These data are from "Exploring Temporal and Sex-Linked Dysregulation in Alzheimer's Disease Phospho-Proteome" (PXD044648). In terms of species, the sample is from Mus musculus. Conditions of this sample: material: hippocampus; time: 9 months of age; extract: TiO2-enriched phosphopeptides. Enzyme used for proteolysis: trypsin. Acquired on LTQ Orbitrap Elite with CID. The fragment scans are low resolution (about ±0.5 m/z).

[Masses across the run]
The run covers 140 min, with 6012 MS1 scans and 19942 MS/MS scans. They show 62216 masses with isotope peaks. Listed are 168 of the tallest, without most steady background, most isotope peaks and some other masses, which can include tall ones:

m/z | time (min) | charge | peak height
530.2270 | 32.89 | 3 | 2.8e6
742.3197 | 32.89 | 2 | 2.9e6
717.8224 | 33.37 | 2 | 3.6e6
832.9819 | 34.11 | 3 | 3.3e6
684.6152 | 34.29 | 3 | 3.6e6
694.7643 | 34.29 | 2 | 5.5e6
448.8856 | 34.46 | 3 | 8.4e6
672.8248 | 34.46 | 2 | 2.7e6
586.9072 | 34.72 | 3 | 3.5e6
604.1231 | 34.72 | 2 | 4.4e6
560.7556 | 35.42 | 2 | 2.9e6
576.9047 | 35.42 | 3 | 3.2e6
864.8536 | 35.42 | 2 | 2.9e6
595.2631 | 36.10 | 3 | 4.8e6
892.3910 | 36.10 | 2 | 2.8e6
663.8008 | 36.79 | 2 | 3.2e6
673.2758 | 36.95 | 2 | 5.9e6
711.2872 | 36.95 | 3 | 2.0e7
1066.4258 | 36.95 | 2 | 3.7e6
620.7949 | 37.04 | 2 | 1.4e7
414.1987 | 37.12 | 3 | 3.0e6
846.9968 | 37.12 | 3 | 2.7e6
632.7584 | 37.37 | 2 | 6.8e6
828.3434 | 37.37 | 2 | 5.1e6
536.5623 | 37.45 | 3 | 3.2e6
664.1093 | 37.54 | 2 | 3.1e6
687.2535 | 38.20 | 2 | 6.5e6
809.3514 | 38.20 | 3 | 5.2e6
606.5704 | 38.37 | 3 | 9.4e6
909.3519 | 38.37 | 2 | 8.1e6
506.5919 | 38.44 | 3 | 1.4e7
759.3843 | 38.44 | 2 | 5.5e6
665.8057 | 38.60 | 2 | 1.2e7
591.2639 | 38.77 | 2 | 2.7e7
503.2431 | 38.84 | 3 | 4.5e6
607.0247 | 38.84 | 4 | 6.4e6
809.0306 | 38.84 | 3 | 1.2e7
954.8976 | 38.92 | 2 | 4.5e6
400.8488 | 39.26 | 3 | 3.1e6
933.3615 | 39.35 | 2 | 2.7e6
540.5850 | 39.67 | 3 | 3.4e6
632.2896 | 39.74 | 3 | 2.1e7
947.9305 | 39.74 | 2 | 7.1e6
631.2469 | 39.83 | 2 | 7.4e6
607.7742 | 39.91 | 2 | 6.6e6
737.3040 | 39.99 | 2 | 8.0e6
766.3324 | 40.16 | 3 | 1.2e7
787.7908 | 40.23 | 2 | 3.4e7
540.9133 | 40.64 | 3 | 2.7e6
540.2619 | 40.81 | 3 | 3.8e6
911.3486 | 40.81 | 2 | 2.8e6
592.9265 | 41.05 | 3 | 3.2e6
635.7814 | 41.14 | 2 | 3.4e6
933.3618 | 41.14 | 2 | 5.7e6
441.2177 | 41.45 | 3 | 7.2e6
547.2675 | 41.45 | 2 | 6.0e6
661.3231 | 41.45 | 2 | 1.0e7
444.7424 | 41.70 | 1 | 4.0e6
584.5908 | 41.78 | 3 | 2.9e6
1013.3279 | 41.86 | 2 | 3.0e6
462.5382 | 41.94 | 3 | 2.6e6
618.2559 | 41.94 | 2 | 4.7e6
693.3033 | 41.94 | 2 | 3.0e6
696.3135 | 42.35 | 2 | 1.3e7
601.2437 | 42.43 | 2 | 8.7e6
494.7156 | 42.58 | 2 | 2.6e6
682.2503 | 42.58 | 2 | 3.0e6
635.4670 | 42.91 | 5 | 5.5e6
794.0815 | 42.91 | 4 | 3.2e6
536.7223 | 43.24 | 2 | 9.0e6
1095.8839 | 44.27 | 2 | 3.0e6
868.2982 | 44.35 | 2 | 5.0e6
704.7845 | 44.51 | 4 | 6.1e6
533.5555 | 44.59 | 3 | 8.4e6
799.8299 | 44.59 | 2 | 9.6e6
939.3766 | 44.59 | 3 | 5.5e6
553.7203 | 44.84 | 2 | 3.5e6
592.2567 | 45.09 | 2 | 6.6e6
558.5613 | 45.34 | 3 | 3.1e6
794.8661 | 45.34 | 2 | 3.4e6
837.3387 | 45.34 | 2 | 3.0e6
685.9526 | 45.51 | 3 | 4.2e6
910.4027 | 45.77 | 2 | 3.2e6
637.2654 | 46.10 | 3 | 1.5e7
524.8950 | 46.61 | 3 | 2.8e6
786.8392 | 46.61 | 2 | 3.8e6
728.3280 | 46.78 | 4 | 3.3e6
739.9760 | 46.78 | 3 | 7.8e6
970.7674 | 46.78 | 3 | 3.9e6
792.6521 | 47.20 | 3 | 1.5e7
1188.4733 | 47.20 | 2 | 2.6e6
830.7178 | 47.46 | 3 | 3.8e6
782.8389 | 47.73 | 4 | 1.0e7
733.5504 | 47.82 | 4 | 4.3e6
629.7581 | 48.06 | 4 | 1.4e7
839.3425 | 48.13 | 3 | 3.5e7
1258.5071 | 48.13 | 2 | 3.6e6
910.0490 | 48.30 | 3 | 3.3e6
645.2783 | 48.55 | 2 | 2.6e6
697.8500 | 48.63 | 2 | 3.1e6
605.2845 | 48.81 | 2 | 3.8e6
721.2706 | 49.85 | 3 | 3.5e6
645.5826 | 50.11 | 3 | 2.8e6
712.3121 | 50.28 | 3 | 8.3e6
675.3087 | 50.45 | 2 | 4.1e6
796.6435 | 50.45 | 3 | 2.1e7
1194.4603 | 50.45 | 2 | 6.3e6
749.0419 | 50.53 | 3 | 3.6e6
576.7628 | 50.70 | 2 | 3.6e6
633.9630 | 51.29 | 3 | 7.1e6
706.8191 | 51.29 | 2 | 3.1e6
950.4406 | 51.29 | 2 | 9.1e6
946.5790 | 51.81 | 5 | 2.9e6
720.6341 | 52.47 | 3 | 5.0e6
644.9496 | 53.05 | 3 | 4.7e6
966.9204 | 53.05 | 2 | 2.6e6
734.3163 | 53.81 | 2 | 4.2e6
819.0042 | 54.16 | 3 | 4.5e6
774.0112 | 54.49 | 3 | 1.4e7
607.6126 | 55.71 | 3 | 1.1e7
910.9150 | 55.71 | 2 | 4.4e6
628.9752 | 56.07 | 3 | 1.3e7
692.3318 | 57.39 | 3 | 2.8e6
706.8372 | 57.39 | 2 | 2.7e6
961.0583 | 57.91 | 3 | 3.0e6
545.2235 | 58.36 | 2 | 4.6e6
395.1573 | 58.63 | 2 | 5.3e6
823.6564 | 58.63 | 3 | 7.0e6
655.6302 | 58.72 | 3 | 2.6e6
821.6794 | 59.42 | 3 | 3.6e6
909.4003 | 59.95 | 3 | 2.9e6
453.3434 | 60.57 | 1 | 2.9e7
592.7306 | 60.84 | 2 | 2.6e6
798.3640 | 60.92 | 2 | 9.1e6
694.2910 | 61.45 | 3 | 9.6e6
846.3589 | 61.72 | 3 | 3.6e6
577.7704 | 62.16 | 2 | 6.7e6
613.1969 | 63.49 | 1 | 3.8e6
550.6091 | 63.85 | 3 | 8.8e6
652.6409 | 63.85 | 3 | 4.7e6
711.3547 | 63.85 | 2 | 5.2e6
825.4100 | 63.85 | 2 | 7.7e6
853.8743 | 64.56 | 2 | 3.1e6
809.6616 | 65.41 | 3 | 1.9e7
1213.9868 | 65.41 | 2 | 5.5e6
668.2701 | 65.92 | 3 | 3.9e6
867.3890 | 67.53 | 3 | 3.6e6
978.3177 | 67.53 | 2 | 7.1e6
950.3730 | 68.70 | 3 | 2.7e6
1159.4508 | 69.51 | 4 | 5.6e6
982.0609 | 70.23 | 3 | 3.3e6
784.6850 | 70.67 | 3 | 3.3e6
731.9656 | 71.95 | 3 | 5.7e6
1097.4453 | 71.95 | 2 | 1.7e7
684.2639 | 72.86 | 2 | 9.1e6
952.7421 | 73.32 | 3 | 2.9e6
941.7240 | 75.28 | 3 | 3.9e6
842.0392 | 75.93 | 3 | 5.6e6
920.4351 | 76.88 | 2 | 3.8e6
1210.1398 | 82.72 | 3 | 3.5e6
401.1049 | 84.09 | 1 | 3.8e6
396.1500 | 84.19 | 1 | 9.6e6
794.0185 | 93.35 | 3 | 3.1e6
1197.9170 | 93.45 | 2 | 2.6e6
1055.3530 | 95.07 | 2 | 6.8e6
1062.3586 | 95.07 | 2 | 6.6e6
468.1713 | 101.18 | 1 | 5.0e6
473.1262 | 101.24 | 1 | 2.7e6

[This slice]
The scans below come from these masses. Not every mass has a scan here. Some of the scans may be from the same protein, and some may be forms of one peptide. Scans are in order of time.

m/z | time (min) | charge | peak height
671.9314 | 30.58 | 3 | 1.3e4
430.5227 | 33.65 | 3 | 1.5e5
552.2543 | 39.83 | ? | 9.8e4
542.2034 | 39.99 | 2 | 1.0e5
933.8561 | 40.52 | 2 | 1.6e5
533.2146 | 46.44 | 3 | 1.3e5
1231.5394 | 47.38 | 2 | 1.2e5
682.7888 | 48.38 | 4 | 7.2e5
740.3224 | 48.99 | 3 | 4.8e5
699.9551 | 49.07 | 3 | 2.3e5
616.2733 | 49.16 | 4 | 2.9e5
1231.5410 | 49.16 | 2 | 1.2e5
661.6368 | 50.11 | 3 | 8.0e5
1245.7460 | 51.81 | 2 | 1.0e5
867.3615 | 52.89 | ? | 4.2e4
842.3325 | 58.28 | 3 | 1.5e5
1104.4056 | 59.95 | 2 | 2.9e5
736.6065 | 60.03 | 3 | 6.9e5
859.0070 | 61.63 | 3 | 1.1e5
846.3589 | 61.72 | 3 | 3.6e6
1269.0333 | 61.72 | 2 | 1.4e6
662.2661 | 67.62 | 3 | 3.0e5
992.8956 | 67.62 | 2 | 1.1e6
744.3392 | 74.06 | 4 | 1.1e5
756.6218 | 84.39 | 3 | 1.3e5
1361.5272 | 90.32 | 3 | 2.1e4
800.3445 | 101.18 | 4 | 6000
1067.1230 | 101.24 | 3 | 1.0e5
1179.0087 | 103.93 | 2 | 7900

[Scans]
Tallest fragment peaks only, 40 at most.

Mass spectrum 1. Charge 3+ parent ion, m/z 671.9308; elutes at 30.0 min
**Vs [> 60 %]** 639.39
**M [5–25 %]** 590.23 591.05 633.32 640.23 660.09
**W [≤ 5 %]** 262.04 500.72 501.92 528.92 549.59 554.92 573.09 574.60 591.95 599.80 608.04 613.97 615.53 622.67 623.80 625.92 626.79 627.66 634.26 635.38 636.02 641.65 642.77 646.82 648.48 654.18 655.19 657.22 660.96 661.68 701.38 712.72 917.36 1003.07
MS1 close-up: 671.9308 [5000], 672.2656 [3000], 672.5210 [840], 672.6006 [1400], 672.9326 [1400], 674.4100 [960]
Fragment assignments:
y12^2 657.22
b6 701.38
precursor-H3PO4^3 639.39
Peptide: GRKDEDS(ph)DDESQSSHGGK
Confidence: speculative, 35%
Next best: GRKDEDSDDESQSS(ph)HGGK (speculative, 10%); GRKDEDSDDESQS(ph)SHGGK (speculative, 10%)
The fragments leave the site open.
Protein: E3 UFM1-protein ligase 1 (Ufl1, Q8CCJ3), if the peptide is right

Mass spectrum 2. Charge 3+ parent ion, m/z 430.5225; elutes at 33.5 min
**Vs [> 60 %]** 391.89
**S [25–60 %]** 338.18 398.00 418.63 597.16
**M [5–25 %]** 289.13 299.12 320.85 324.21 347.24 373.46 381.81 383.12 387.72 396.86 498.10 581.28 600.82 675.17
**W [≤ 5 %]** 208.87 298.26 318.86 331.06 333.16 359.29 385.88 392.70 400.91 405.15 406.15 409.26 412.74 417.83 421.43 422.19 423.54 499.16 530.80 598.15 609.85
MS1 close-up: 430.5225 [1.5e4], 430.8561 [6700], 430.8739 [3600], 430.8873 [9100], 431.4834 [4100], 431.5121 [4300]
Fragment assignments:
y3 331.06
y4 498.10
y5 597.16
y5^2 299.12
y9^2 530.80
y10^2 581.28
y11^2 609.85
b8^2 396.86
y8-H3PO4^2 417.83
b7-H3PO4^2 298.26
b7-H2O^2 338.18
b8-H2O^2 387.72
precursor-H3PO4^3 398.00
y5 isotope 598.15
Peptide: AGTKS(ph)PAVS(ph)PSK
Confidence: fair, 80%
Next best: AGTKS(ph)PAVSPS(ph)K (speculative, 15%)
The fragments leave the site open.
Protein: Beta-adducin (Add2, Q9QYB8)

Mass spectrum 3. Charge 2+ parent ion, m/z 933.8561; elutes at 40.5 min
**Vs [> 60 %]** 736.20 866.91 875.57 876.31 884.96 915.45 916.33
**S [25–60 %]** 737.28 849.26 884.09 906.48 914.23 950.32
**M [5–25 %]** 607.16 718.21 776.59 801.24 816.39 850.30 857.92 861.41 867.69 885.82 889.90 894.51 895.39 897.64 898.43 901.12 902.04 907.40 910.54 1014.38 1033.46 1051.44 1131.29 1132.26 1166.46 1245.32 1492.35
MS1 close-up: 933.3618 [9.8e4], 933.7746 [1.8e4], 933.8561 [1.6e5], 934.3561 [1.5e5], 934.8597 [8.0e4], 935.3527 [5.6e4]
Fragment assignments:
y7 849.26
y8 950.32
y9 1131.29
y10 1245.32
b7 736.20
y9-H3PO4 1033.46
b7-H2O 718.21
b13 or y12 1492.35
precursor-H3PO4^2 884.96
b7 isotope 737.28
y7 isotope 850.30
y9 isotope 1132.26
Peptide: GSTESC(cam)NT(ph)TTEDEDLK
Confidence: tentative, 40%
Next best: GSTES(ph)C(cam)NTTTEDEDLK (speculative, 20%); ESSESTNT(ph)TIEDEDTK via the M+1 peak (speculative, 20%)
Protein: Calcium/calmodulin-dependent protein kinase type II subunit gamma (Camk2g, Q923T9), if the peptide is right

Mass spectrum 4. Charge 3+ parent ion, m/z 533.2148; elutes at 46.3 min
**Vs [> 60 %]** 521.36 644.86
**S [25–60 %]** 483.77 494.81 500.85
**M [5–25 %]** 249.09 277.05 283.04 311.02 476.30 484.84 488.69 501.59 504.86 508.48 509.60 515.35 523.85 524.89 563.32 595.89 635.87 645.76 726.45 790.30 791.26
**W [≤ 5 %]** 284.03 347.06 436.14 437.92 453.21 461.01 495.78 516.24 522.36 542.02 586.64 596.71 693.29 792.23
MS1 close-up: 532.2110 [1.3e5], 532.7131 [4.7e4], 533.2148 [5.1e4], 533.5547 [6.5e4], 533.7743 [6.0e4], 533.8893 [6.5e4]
Fragment assignments:
b12^2 726.45
y3-H3PO4 347.06
y8-H3PO4^2 453.21
b5-H3PO4^2 249.09
precursor-H3PO4^3 500.85
Peptide: SRS(ph)PSTESQLMS(ph)K
Confidence: speculative, 25%
Next best: SRS(ph)PSTES(ph)QLMSK (speculative, 10%); S(ph)RSPSTESQLMS(ph)K (speculative, 5%); SRSPS(ph)TESQLMS(ph)K (speculative, 5%)
The fragments leave the site open.
Protein: Beta-adducin (Add2, Q9QYB8), if the peptide is right

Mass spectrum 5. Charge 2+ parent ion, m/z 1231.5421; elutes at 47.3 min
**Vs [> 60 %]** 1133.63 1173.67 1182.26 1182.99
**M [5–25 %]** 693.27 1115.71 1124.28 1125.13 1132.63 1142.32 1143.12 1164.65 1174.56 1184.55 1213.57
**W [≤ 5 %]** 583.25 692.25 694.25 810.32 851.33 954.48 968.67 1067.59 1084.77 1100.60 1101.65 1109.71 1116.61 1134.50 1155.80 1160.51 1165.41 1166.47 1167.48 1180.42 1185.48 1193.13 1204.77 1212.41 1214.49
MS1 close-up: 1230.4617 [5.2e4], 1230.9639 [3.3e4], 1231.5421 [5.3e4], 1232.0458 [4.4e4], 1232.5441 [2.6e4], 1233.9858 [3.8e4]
Fragment assignments:
y7 810.32
y9 954.48
y11 1180.42
y16^2 851.33
b11 1115.71
y22-H3PO4^2 1125.13
b12-H3PO4 1184.55
precursor-H3PO4^2 1182.26
b11 isotope 1116.61
b12-H3PO4 isotope 1185.48
Peptide: DKTESVTSGPLS(ph)PEGSPSKS(ph)PSK
Confidence: tentative, 40%
Next best: DKTESVTSGPLS(ph)PEGSPSKSPS(ph)K (speculative, 10%); DKTESVTSGPLS(ph)PEGS(ph)PSKSPSK (speculative, 10%); DKTESVTSGPLS(ph)PEGSPS(ph)KSPSK (speculative, 5%)
The fragments leave the site open.
Protein: Beta-adducin (Add2, Q9QYB8), if the peptide is right

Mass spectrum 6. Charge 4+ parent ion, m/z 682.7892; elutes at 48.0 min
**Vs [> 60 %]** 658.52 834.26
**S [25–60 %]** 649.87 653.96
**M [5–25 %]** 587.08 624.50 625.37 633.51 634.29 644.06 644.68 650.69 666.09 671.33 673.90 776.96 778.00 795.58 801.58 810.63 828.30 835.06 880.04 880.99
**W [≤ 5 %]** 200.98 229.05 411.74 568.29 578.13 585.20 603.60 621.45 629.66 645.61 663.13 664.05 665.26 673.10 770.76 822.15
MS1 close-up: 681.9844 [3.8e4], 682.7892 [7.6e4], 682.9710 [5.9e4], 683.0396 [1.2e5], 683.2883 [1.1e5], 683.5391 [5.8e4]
Fragment assignments: none made
Peptide: unknown

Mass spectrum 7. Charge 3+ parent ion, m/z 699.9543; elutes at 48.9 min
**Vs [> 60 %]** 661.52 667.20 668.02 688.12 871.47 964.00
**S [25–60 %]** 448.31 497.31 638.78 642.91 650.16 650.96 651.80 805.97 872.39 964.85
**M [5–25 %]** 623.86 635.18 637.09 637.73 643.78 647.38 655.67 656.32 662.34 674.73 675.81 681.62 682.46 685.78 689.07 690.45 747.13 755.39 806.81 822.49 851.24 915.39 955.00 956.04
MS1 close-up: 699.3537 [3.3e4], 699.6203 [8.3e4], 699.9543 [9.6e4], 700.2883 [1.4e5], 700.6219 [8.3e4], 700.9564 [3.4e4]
Fragment assignments:
y13^2 755.39
y14^2 805.97
y15^2 871.47
y17^2 964.00
y15-H3PO4^2 822.49
precursor-H3PO4^3 667.20
Peptide: GLGQMTTNADTDGDS(ph)YKDK via the M+1 peak
Confidence: tentative, 50%
Next best: GLGQMTTNADT(ph)DGDSYKDK via the M+1 peak (speculative, 10%); GLGQMTTNADTDGDSY(ph)KDK via the M+1 peak (speculative, 5%)
The fragments leave the site open.
Protein: Beta-adducin (Add2, Q9QYB8), if the peptide is right

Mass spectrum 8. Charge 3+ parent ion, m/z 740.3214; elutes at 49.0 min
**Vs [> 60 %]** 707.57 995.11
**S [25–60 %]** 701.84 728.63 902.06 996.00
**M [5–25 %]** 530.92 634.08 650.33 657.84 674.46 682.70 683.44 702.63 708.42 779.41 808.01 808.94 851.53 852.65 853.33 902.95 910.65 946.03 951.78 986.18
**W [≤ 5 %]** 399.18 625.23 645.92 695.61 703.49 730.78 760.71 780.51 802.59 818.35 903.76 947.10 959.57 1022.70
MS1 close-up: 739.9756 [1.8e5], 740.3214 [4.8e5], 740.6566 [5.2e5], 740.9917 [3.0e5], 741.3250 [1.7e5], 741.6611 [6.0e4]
Fragment assignments:
y12^2 674.46
y14^2 779.41
y15^2 808.01
y16^2 851.53
y17^2 902.06
y18^2 951.78
y19^2 995.11
b10 959.57
y12-H3PO4^2 625.23
y16-H3PO4^2 802.59
y19-H3PO4^2 946.03
b4-H2O 399.18
precursor-H3PO4^3 707.57
Peptide: TESVTSGPLSPEGS(ph)PSKS(ph)PSK
Confidence: speculative, 25%
Next best: TESVTSGPLS(ph)PEGSPSKS(ph)PSK (speculative, 25%); TESVTSGPLS(ph)PEGS(ph)PSKSPSK (speculative, 10%); TESVTSGPLSPEGS(ph)PSKSPS(ph)K (speculative, 5%)
The fragments leave the site open.
Protein: Beta-adducin (Add2, Q9QYB8), if the peptide is right

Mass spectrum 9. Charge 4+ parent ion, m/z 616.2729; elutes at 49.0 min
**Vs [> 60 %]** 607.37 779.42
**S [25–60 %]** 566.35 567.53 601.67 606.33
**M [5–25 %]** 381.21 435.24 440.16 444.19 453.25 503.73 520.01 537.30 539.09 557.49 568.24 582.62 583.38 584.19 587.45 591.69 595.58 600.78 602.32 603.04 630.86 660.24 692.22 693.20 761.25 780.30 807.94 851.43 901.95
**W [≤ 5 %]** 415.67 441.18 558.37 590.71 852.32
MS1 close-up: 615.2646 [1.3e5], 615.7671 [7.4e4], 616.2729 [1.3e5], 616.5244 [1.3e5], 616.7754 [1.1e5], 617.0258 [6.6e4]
Fragment assignments:
y11^2 630.86
y14^2 779.42
y14^3 520.01
y15^2 807.94
y15^3 539.09
y16^2 851.43
y16^3 568.24
y17^2 901.95
b6 660.24
b7 761.25
b7^2 381.21
b9^2 453.25
b12^2 or y17^3 601.67
Peptide: DKTESVTSGPLSPEGS(ph)PSKS(ph)PSK
Confidence: tentative, 40%
Next best: DKTESVTSGPLSPEGS(ph)PSKSPS(ph)K (speculative, 10%); DKTESVTSGPLS(ph)PEGSPSKS(ph)PSK (speculative, 10%); DKTESVTSGPLSPEGS(ph)PS(ph)KSPSK (speculative, 5%)
The fragments leave the site open.
Protein: Beta-adducin (Add2, Q9QYB8), if the peptide is right

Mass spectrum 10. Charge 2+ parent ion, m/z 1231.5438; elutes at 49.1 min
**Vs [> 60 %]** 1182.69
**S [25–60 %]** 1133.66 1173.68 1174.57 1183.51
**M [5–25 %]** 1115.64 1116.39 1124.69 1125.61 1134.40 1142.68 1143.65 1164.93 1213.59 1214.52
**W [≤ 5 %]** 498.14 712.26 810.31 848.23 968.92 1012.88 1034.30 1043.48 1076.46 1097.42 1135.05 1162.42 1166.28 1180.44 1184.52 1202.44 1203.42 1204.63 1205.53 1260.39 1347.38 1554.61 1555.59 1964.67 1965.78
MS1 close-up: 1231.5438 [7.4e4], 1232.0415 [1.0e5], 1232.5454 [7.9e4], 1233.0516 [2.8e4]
Fragment assignments:
y4 498.14
y7 810.31
y9 1034.30
y11 1260.39
y12 1347.38
y22^2 1173.68
b8 848.23
b11 1115.64
b12 1202.44
b19 1964.67
y7-H3PO4 712.26
y11-H3PO4 1162.42
y22-H3PO4^2 1124.69
y22-H2O^2 1164.93
b11-H2O 1097.42
b16-H3PO4 1554.61
precursor-H3PO4^2 1182.69
b16-H3PO4 isotope 1555.59
b19 isotope 1965.78
Peptide: DKTESVTSGPLSPEGS(ph)PSKS(ph)PSK
Confidence: fair, 65%
Next best: DKTESVTSGPLSPEGS(ph)PSKSPS(ph)K (speculative, 20%)
The fragments leave the site open.
Protein: Beta-adducin (Add2, Q9QYB8)

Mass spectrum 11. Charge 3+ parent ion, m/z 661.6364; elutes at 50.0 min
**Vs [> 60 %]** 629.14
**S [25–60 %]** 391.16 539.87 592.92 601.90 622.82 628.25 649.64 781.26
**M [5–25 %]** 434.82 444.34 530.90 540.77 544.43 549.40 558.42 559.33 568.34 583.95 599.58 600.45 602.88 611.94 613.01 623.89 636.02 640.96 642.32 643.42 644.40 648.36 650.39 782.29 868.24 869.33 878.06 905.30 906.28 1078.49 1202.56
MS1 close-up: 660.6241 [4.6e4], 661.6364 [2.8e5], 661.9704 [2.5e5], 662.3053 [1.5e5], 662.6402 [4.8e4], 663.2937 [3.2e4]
Fragment assignments:
y7 781.26
y7^2 391.16
y8 868.24
y8^2 434.82
y10 1078.49
y10^2 539.87
y11^2 568.34
y12^2 611.94
b9 905.30
b11^2 558.42
b12 1202.56
b12^2 601.90
b13^2 650.39
y10-H2O^2 530.90
b6-H2O 642.32
b9-H2O^2 444.34
b11-H2O^2 549.40
b12-H2O^2 592.92
precursor-H3PO4^3 629.14
y7 isotope 782.29
y8 isotope 869.33
b9 isotope 906.28
Peptide: DKTESVTSGPLSPEGS(ph)PSK
Confidence: fair, 75%
Next best: DKTESVTSGPLSPEGSPS(ph)K (speculative, 15%)
The fragments leave the site open.
Protein: Beta-adducin (Add2, Q9QYB8)

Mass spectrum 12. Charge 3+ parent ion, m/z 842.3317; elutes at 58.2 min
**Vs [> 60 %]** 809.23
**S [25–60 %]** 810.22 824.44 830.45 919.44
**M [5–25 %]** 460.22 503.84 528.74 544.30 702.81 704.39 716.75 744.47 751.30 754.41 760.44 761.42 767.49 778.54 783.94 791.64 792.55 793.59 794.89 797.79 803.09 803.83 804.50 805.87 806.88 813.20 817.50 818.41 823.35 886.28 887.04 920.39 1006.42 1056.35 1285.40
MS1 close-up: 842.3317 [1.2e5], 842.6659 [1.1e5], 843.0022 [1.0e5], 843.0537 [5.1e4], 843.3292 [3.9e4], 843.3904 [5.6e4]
Fragment assignments:
y7 751.30
y9 919.44
y10 1006.42
y10^2 503.84
y15^2 778.54
y17^2 886.28
b6 754.41
b11 1285.40
b12^2 716.75
b13^2 760.44
b7-H2O 823.35
b14-H2O^2 794.89
a7 813.20
b4-H3PO4 or y9^2 460.22
precursor-H3PO4^3 809.23
y9 isotope 920.39
Peptide: ETC(cam)S(ph)PVSEGEEFSSPATNTC(cam)GAK
Confidence: fair, 80%
Next best: ET(ph)C(cam)SPVSEGEEFSSPATNTC(cam)GAK (speculative, 10%)
The fragments leave the site open.
Protein: Solute carrier family 7 member 14 (Slc7a14, Q8BXR1)

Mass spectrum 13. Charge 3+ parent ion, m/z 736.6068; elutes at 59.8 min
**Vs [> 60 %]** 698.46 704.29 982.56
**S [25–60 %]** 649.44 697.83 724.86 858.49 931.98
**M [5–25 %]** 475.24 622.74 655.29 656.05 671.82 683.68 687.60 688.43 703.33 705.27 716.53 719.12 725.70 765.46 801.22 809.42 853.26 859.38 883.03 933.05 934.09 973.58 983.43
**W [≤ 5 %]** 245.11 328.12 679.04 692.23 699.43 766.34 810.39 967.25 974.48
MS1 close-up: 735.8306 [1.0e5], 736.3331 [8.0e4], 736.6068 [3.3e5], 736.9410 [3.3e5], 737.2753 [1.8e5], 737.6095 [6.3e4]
Fragment assignments:
y6 801.22
y10^2 683.68
y11^2 765.46
y13^2 858.49
y14^2 931.98
y16^3 698.46
b2 245.11
y6-H3PO4 703.33
y11-H3PO4^2 716.53
y13-H3PO4^2 809.42
y14-H3PO4^2 883.03
y15-H2O^3 649.44
b3-H2O 328.12
b4-H2O 475.24
b14-H3PO4^2 853.26
b11-H3PO4^2 or y15^3 655.29
y15^2 or b16-H3PO4^2 982.56
precursor-H3PO4^3 704.29
Peptide: DETFGEYRS(ph)LES(ph)DNEEK
Confidence: good, 95%
Protein: Neural cell adhesion molecule L1 (L1cam, P11627)

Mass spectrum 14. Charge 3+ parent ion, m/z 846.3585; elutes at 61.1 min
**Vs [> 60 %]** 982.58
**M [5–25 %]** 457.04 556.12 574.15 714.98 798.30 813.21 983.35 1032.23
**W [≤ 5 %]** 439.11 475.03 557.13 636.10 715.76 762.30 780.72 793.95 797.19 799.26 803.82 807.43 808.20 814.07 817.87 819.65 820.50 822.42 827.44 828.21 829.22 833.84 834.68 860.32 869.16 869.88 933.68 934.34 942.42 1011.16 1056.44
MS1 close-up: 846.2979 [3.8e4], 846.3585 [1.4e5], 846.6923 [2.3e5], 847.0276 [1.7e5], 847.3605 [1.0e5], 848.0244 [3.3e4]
Fragment assignments:
y12^2 714.98
y13^2 798.30
y14^2 833.84
y17^2 982.58
b4 475.03
b5 574.15
b4-H2O 457.04
b5-H2O 556.12
b5-H2O isotope 557.13
Peptide: (ac)-SEDTVPEAAS(ph)PPPSQGQHYFDR
Confidence: good, 85%
Protein: Beta-adducin (Add2, Q9QYB8)

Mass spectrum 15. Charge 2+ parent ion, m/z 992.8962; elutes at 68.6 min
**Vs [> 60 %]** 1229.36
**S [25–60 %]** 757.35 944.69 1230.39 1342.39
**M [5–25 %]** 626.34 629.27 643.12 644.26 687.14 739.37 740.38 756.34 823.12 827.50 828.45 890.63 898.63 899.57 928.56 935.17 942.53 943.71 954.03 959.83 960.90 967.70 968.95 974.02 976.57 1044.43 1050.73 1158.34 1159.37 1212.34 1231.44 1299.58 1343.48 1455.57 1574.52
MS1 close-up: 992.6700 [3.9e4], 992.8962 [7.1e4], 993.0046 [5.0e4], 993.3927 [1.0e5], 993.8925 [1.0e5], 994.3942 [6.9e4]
Fragment assignments:
y5 687.14
y8 1044.43
y9 1158.34
y10 1229.36
y11 1342.39
y12 1455.57
b7 756.34
b8 827.50
y10-NH3 1212.34
b6-NH3 626.34
b7-NH3 739.37
b7-NH3 isotope 740.38
y9 isotope 1159.37
y10 isotope 1230.39
y11 isotope 1343.48
Peptide: QNSEALIANDELDC(cam)S(ph)PE
Confidence: good, 90%
Protein: Solute carrier family 7 member 14 (Slc7a14, Q8BXR1)

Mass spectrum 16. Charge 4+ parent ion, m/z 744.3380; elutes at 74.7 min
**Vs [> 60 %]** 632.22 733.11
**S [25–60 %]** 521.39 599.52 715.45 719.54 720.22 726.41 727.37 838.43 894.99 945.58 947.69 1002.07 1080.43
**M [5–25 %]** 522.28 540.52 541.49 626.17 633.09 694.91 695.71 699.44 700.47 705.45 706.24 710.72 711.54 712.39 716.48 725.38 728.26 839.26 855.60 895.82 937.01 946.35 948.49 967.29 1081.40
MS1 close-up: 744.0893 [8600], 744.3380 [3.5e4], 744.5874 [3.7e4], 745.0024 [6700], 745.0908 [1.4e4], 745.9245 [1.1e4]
Fragment assignments: none made
Peptide: not identified

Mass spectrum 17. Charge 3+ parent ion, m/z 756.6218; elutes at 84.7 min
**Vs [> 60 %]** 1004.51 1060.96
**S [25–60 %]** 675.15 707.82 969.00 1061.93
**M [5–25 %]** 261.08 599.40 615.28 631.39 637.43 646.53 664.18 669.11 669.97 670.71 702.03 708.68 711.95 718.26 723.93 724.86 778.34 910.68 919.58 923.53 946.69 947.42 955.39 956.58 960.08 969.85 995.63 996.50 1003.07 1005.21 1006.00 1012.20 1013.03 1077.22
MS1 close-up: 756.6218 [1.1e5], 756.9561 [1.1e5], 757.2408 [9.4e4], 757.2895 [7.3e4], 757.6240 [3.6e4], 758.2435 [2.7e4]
Fragment assignments:
y2 261.08
y6 599.40
y9 923.53
b7 615.28
b11 1077.22
b15^2 778.34
b18^2 919.58
b19^2 969.00
b20^2 1004.51
b21^2 1060.96
b13-H2O^2 664.18
b19-H2O^2 960.08
b20-H3PO4^2 955.39
b20-H2O^2 995.63
b21-H3PO4^2 1012.20
precursor-H3PO4^3 723.93
Peptide: EAAGGNDS(ph)S(ph)GATS(ph)PINPAVALE
Confidence: speculative, 35%
Next best: EAAGGNDSS(ph)GAT(ph)S(ph)PINPAVALE (speculative, 25%); EAAGGNDS(ph)SGAT(ph)S(ph)PINPAVALE (speculative, 10%); EAAGGNDS(ph)S(ph)GAT(ph)SPINPAVALE (speculative, 5%)
The fragments leave the site open.
Protein: Neural cell adhesion molecule L1 (L1cam, P11627), if the peptide is right

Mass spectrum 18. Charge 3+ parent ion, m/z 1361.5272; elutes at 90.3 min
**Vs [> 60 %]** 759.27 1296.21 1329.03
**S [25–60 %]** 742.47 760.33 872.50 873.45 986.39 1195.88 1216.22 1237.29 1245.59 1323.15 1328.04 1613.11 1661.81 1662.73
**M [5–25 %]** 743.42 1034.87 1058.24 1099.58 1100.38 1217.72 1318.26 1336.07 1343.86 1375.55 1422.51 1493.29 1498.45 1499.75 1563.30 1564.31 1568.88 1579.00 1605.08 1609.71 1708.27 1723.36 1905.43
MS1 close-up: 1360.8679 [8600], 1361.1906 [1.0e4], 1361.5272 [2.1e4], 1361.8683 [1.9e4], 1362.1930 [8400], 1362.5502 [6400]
Fragment assignments:
y7 759.27
y8 872.50
y9 986.39
y10 1099.58
y14^2 742.47
y20^2 1058.24
b13 1708.27
b27^2 1605.08
b28^2 1661.81
y15 or b28-H3PO4^2 1613.11
precursor-H3PO4^3 1328.04
y7 isotope 760.33
Peptide: DETEYEYS(ph)GS(ph)EEEEEENDSGEPSSILNLPGESTLR via the M+2 peak
Confidence: speculative, 15%
Next best: DET(ph)EYEYSGS(ph)EEEEEENDSGEPSSILNLPGESTLR via the M+2 peak (speculative, 10%); DET(ph)EYEYS(ph)GSEEEEEENDSGEPSSILNLPGESTLR via the M+2 peak (speculative, 10%); DETEYEYS(ph)GSEEEEEENDS(ph)GEPSSILNLPGESTLR via the M+2 peak (speculative, 5%)
The fragments leave the site open.
Protein: Traf2 and NCK-interacting protein kinase (Tnik, P83510), if the peptide is right

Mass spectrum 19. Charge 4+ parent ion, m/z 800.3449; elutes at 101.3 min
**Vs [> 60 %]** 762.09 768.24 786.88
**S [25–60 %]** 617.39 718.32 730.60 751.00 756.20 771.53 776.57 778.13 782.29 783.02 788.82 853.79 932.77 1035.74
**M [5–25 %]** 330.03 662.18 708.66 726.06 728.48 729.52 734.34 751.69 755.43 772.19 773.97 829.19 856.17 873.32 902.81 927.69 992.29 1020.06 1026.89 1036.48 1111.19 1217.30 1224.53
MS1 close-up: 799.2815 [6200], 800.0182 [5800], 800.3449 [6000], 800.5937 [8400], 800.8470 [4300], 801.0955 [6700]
Fragment assignments:
y5 617.39
y6 718.32
y17^2 927.69
y18^2 992.29
b6 756.20
b20^2 1111.19
a7 829.19
Peptide: VYQTS(ph)PTDEDEEDDESSAAALFTSELLR
Confidence: speculative, 25%
Next best: VYQTSPTDEDEEDDESS(ph)AAALFTSELLR (speculative, 10%); VYQTSPTDEDEEDDES(ph)SAAALFTSELLR (speculative, 10%)
The fragments leave the site open.
Protein: Traf2 and NCK-interacting protein kinase (Tnik, P83510), if the peptide is right

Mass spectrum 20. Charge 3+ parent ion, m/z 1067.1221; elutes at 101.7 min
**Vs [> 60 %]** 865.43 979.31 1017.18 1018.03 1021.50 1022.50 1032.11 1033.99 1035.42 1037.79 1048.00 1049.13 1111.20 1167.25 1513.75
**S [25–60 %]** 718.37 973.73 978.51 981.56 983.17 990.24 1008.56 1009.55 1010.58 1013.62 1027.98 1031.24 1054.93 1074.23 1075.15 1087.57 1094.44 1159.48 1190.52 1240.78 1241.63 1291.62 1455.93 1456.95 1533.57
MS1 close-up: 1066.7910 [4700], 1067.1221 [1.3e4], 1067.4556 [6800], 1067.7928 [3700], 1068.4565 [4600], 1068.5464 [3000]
Fragment assignments:
y6 718.37
y7 865.43
y8 978.51
y18^2 1032.11
b9 1021.50
b20^2 1111.20
b23^2 1291.62
b26^2 1455.93
precursor-H3PO4^3 1033.99
Peptide: VYQTSPTDEDEEDDESS(ph)AAALFTSELLR via the M+1 peak
Confidence: speculative, 25%
Next best: VYQTS(ph)PTDEDEEDDESSAAALFTSELLR via the M+1 peak (speculative, 15%); VYQTSPTDEDEEDDES(ph)SAAALFTSELLR via the M+1 peak (speculative, 15%)
The fragments leave the site open.
Protein: Traf2 and NCK-interacting protein kinase (Tnik, P83510), if the peptide is right

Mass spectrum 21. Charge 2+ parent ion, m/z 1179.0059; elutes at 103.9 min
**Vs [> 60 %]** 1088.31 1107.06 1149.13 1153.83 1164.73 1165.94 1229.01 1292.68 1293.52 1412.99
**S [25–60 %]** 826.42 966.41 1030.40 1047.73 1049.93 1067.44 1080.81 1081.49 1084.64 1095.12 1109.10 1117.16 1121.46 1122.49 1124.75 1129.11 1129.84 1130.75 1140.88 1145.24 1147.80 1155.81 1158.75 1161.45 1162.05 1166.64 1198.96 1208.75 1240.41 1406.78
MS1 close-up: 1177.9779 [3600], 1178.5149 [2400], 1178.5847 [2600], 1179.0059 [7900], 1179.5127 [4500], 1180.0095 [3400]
Fragment assignments:
y14^2 826.42
b9-H3PO4 1030.40
precursor-H3PO4^2 1129.84
Peptide: IFDYS(ph)PLDPTQDFNTQM(ox)TK
Confidence: speculative, 35%
Next best: IFDYSPLDPTQDFNT(ph)QM(ox)TK (speculative, 5%); IFDYSPLDPT(ph)QDFNTQM(ox)TK (speculative, 5%); IFDYSPLDPTQDFNTQM(ox)T(ph)K (speculative, 5%)
The fragments leave the site open.
Protein: Ubiquitin carboxyl-terminal hydrolase 13 (Usp13, Q5BKP2), if the peptide is right

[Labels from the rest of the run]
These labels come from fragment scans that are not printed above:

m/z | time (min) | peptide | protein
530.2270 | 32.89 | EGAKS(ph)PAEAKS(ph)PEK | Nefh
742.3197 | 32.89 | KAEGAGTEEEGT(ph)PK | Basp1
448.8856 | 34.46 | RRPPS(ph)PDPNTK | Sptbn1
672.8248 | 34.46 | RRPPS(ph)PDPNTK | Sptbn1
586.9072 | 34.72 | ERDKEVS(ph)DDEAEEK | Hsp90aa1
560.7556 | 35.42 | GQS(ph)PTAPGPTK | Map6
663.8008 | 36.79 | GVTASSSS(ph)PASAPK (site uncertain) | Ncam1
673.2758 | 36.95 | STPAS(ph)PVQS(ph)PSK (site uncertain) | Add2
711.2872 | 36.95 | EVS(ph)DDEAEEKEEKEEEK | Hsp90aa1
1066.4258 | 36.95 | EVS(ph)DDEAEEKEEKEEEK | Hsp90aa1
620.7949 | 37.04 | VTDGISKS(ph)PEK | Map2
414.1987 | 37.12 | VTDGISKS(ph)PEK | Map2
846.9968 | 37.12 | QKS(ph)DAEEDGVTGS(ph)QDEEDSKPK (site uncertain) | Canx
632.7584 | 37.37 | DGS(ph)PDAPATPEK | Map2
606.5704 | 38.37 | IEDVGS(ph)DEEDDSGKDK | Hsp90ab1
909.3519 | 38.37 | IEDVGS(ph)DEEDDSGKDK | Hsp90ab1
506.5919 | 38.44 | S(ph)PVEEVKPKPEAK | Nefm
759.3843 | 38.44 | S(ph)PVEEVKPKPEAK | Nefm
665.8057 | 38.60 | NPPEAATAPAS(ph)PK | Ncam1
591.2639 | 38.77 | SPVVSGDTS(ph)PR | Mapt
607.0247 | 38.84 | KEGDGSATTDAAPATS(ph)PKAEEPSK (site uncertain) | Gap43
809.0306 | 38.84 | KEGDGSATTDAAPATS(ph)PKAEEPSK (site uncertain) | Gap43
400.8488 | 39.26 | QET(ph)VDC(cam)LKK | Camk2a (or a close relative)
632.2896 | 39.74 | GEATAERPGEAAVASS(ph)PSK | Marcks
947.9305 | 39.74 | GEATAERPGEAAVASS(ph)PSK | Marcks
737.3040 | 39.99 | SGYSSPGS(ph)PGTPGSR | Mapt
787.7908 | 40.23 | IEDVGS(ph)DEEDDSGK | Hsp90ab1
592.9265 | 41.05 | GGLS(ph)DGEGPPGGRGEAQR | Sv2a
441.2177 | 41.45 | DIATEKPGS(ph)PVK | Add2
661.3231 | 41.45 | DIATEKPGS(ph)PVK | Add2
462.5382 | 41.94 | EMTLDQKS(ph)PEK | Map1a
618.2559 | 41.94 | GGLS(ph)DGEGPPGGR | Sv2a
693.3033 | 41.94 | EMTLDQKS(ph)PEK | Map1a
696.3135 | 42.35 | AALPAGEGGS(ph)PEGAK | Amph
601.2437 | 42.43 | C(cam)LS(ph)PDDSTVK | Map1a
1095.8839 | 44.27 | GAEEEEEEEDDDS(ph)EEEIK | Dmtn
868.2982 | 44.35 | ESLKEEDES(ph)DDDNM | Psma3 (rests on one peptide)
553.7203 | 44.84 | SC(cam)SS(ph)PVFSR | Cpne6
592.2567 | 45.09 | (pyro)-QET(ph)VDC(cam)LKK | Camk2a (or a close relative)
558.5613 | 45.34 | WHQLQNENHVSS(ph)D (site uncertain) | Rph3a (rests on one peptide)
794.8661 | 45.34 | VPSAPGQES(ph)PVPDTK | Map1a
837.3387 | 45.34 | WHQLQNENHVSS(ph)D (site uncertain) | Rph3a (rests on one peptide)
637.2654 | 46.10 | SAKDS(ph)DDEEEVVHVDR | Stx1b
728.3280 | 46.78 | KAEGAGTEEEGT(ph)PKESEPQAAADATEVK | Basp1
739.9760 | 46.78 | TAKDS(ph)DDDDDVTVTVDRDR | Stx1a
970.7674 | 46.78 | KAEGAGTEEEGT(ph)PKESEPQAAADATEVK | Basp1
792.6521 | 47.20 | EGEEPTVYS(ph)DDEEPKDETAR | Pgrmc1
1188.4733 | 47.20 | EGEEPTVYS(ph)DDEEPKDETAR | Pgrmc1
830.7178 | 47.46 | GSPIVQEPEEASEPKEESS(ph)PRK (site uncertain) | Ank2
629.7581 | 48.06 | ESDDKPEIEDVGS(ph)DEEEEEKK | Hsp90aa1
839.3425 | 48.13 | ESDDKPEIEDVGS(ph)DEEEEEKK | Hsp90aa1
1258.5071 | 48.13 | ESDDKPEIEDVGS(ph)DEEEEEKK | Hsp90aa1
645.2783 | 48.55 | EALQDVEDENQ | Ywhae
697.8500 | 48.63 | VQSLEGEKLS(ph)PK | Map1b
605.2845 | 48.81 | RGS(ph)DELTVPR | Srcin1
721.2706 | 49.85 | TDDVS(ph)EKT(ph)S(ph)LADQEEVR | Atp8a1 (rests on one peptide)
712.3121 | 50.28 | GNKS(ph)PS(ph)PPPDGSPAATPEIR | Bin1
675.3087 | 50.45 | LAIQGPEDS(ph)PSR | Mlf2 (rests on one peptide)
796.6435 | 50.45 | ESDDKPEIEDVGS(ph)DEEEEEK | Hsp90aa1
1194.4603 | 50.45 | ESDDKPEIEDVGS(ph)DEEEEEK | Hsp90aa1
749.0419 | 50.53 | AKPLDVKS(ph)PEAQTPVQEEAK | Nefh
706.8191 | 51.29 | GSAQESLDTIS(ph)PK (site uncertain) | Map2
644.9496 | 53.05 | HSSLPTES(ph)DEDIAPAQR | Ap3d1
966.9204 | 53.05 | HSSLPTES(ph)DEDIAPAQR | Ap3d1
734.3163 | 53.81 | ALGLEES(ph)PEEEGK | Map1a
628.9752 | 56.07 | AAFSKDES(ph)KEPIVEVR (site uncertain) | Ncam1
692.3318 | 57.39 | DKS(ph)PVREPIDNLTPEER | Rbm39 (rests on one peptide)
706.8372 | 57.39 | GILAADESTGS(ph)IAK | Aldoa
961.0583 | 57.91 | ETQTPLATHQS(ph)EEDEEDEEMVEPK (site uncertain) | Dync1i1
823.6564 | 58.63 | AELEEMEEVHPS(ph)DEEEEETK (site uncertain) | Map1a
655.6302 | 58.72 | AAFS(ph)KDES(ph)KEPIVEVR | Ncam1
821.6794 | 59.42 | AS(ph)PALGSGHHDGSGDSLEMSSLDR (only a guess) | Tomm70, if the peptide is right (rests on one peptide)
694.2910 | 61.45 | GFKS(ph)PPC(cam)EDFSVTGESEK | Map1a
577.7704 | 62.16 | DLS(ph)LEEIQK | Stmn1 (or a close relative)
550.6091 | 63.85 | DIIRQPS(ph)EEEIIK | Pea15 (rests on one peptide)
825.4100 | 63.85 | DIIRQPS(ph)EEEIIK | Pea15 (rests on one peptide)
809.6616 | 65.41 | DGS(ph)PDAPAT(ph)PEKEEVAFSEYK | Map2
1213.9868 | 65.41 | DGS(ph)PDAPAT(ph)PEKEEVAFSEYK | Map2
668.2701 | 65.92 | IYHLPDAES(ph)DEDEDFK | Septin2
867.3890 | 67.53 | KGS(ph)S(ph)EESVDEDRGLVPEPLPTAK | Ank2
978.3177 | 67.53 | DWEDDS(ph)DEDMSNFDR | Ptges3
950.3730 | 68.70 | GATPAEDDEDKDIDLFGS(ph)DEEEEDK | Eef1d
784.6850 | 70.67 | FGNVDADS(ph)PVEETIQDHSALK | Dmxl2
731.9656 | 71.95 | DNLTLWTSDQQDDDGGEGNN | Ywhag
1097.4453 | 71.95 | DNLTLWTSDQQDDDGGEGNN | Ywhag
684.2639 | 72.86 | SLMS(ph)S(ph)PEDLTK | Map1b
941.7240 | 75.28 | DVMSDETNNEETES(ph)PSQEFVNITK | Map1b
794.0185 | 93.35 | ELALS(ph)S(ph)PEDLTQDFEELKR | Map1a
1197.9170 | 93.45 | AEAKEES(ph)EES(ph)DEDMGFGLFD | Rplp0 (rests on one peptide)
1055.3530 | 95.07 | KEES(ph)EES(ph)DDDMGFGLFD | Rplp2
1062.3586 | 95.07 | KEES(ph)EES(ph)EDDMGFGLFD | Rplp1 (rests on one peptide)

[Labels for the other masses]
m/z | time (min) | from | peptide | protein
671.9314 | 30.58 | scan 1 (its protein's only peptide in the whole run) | GRKDEDS(ph)DDESQSSHGGK (only a guess) | Ufl1, if the peptide is right (rests on one peptide)
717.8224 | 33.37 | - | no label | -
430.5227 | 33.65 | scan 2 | AGTKS(ph)PAVS(ph)PSK (site uncertain) | Add2
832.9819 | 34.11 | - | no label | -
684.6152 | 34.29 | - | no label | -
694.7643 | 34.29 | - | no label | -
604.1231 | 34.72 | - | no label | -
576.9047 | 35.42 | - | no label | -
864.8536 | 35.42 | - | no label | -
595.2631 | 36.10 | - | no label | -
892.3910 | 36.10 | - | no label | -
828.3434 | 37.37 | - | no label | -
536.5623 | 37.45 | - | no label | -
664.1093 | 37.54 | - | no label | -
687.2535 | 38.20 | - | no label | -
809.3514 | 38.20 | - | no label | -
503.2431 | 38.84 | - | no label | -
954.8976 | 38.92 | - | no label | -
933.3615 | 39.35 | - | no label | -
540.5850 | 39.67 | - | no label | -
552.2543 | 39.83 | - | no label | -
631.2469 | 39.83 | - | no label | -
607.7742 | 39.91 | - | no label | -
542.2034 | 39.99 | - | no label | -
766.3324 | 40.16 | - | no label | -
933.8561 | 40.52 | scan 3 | GSTESC(cam)NT(ph)TTEDEDLK (only a guess) | Camk2g, if the peptide is right
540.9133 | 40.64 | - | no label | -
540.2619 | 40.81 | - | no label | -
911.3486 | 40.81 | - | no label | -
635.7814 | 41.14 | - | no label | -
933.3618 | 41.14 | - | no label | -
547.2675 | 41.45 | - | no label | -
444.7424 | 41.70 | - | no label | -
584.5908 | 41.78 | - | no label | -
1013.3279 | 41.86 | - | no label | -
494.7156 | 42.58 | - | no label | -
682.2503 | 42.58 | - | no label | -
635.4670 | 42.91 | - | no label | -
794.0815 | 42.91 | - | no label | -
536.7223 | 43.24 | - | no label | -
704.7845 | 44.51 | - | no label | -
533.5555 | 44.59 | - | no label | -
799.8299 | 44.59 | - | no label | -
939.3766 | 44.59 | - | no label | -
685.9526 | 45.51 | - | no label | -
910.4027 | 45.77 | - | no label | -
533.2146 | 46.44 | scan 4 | SRS(ph)PSTESQLMS(ph)K (only a guess) | Add2, if the peptide is right
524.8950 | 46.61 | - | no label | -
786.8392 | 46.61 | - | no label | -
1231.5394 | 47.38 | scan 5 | DKTESVTSGPLS(ph)PEGSPSKS(ph)PSK (only a guess) | Add2, if the peptide is right
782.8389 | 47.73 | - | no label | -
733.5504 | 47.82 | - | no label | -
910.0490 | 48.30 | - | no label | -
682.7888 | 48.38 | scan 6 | no label | -
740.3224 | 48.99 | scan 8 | TESVTSGPLSPEGS(ph)PSKS(ph)PSK (only a guess) | Add2, if the peptide is right
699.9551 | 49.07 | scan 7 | GLGQMTTNADTDGDS(ph)YKDK via the M+1 peak (only a guess) | Add2, if the peptide is right
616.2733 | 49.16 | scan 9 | DKTESVTSGPLSPEGS(ph)PSKS(ph)PSK (only a guess) | Add2, if the peptide is right
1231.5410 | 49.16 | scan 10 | DKTESVTSGPLSPEGS(ph)PSKS(ph)PSK (site uncertain) | Add2
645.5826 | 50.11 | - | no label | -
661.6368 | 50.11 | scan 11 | DKTESVTSGPLSPEGS(ph)PSK (site uncertain) | Add2
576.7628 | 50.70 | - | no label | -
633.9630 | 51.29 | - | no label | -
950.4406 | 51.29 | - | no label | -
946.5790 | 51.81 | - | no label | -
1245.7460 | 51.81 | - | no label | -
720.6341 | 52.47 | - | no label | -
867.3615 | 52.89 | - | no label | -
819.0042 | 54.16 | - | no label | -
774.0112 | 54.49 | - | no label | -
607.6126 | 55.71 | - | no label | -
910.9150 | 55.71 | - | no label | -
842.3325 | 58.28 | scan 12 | ETC(cam)S(ph)PVSEGEEFSSPATNTC(cam)GAK (site uncertain) | Slc7a14
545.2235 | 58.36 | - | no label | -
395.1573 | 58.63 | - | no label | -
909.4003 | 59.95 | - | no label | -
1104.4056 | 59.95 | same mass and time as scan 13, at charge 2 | DETFGEYRS(ph)LES(ph)DNEEK | L1cam
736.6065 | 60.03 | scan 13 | DETFGEYRS(ph)LES(ph)DNEEK | L1cam
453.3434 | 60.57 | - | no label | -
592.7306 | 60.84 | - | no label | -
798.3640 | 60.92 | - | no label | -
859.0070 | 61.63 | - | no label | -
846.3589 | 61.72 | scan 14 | (ac)-SEDTVPEAAS(ph)PPPSQGQHYFDR | Add2
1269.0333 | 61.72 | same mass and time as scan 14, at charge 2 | (ac)-SEDTVPEAAS(ph)PPPSQGQHYFDR | Add2
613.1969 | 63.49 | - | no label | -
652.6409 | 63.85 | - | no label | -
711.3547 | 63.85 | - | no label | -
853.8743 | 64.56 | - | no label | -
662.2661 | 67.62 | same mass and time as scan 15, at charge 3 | QNSEALIANDELDC(cam)S(ph)PE | Slc7a14
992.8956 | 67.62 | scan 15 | QNSEALIANDELDC(cam)S(ph)PE | Slc7a14
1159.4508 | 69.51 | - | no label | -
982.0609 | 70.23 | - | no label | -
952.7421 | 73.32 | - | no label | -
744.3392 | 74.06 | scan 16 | no label | -
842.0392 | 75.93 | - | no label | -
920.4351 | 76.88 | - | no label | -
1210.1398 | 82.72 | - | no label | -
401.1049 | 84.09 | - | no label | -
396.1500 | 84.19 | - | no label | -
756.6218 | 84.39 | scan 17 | EAAGGNDS(ph)S(ph)GATS(ph)PINPAVALE (only a guess) | L1cam, if the peptide is right
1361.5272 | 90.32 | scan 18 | DETEYEYS(ph)GS(ph)EEEEEENDSGEPSSILNLPGESTLR via the M+2 peak (only a guess) | Tnik, if the peptide is right
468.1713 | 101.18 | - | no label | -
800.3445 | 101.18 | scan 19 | VYQTS(ph)PTDEDEEDDESSAAALFTSELLR (only a guess) | Tnik, if the peptide is right
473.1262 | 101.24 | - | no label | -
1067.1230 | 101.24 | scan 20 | VYQTSPTDEDEEDDESS(ph)AAALFTSELLR via the M+1 peak (only a guess) | Tnik, if the peptide is right
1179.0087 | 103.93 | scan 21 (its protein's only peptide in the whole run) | IFDYS(ph)PLDPTQDFNTQM(ox)TK (only a guess) | Usp13, if the peptide is right (rests on one peptide)

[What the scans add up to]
- Scans 2, 10, 11 and 14: 4 peptides of Beta-adducin (Add2, Q9QYB8). These scans cover residues 2-23, 610-621 and 681-703 of its 725 residues. Scans 4, 5, 7, 8 and 9 may belong here too.
- Scans 12 and 15: 2 peptides of Solute carrier family 7 member 14 (Slc7a14, Q8BXR1). These scans cover residues 462-484 and 755-771 of its 771 residues.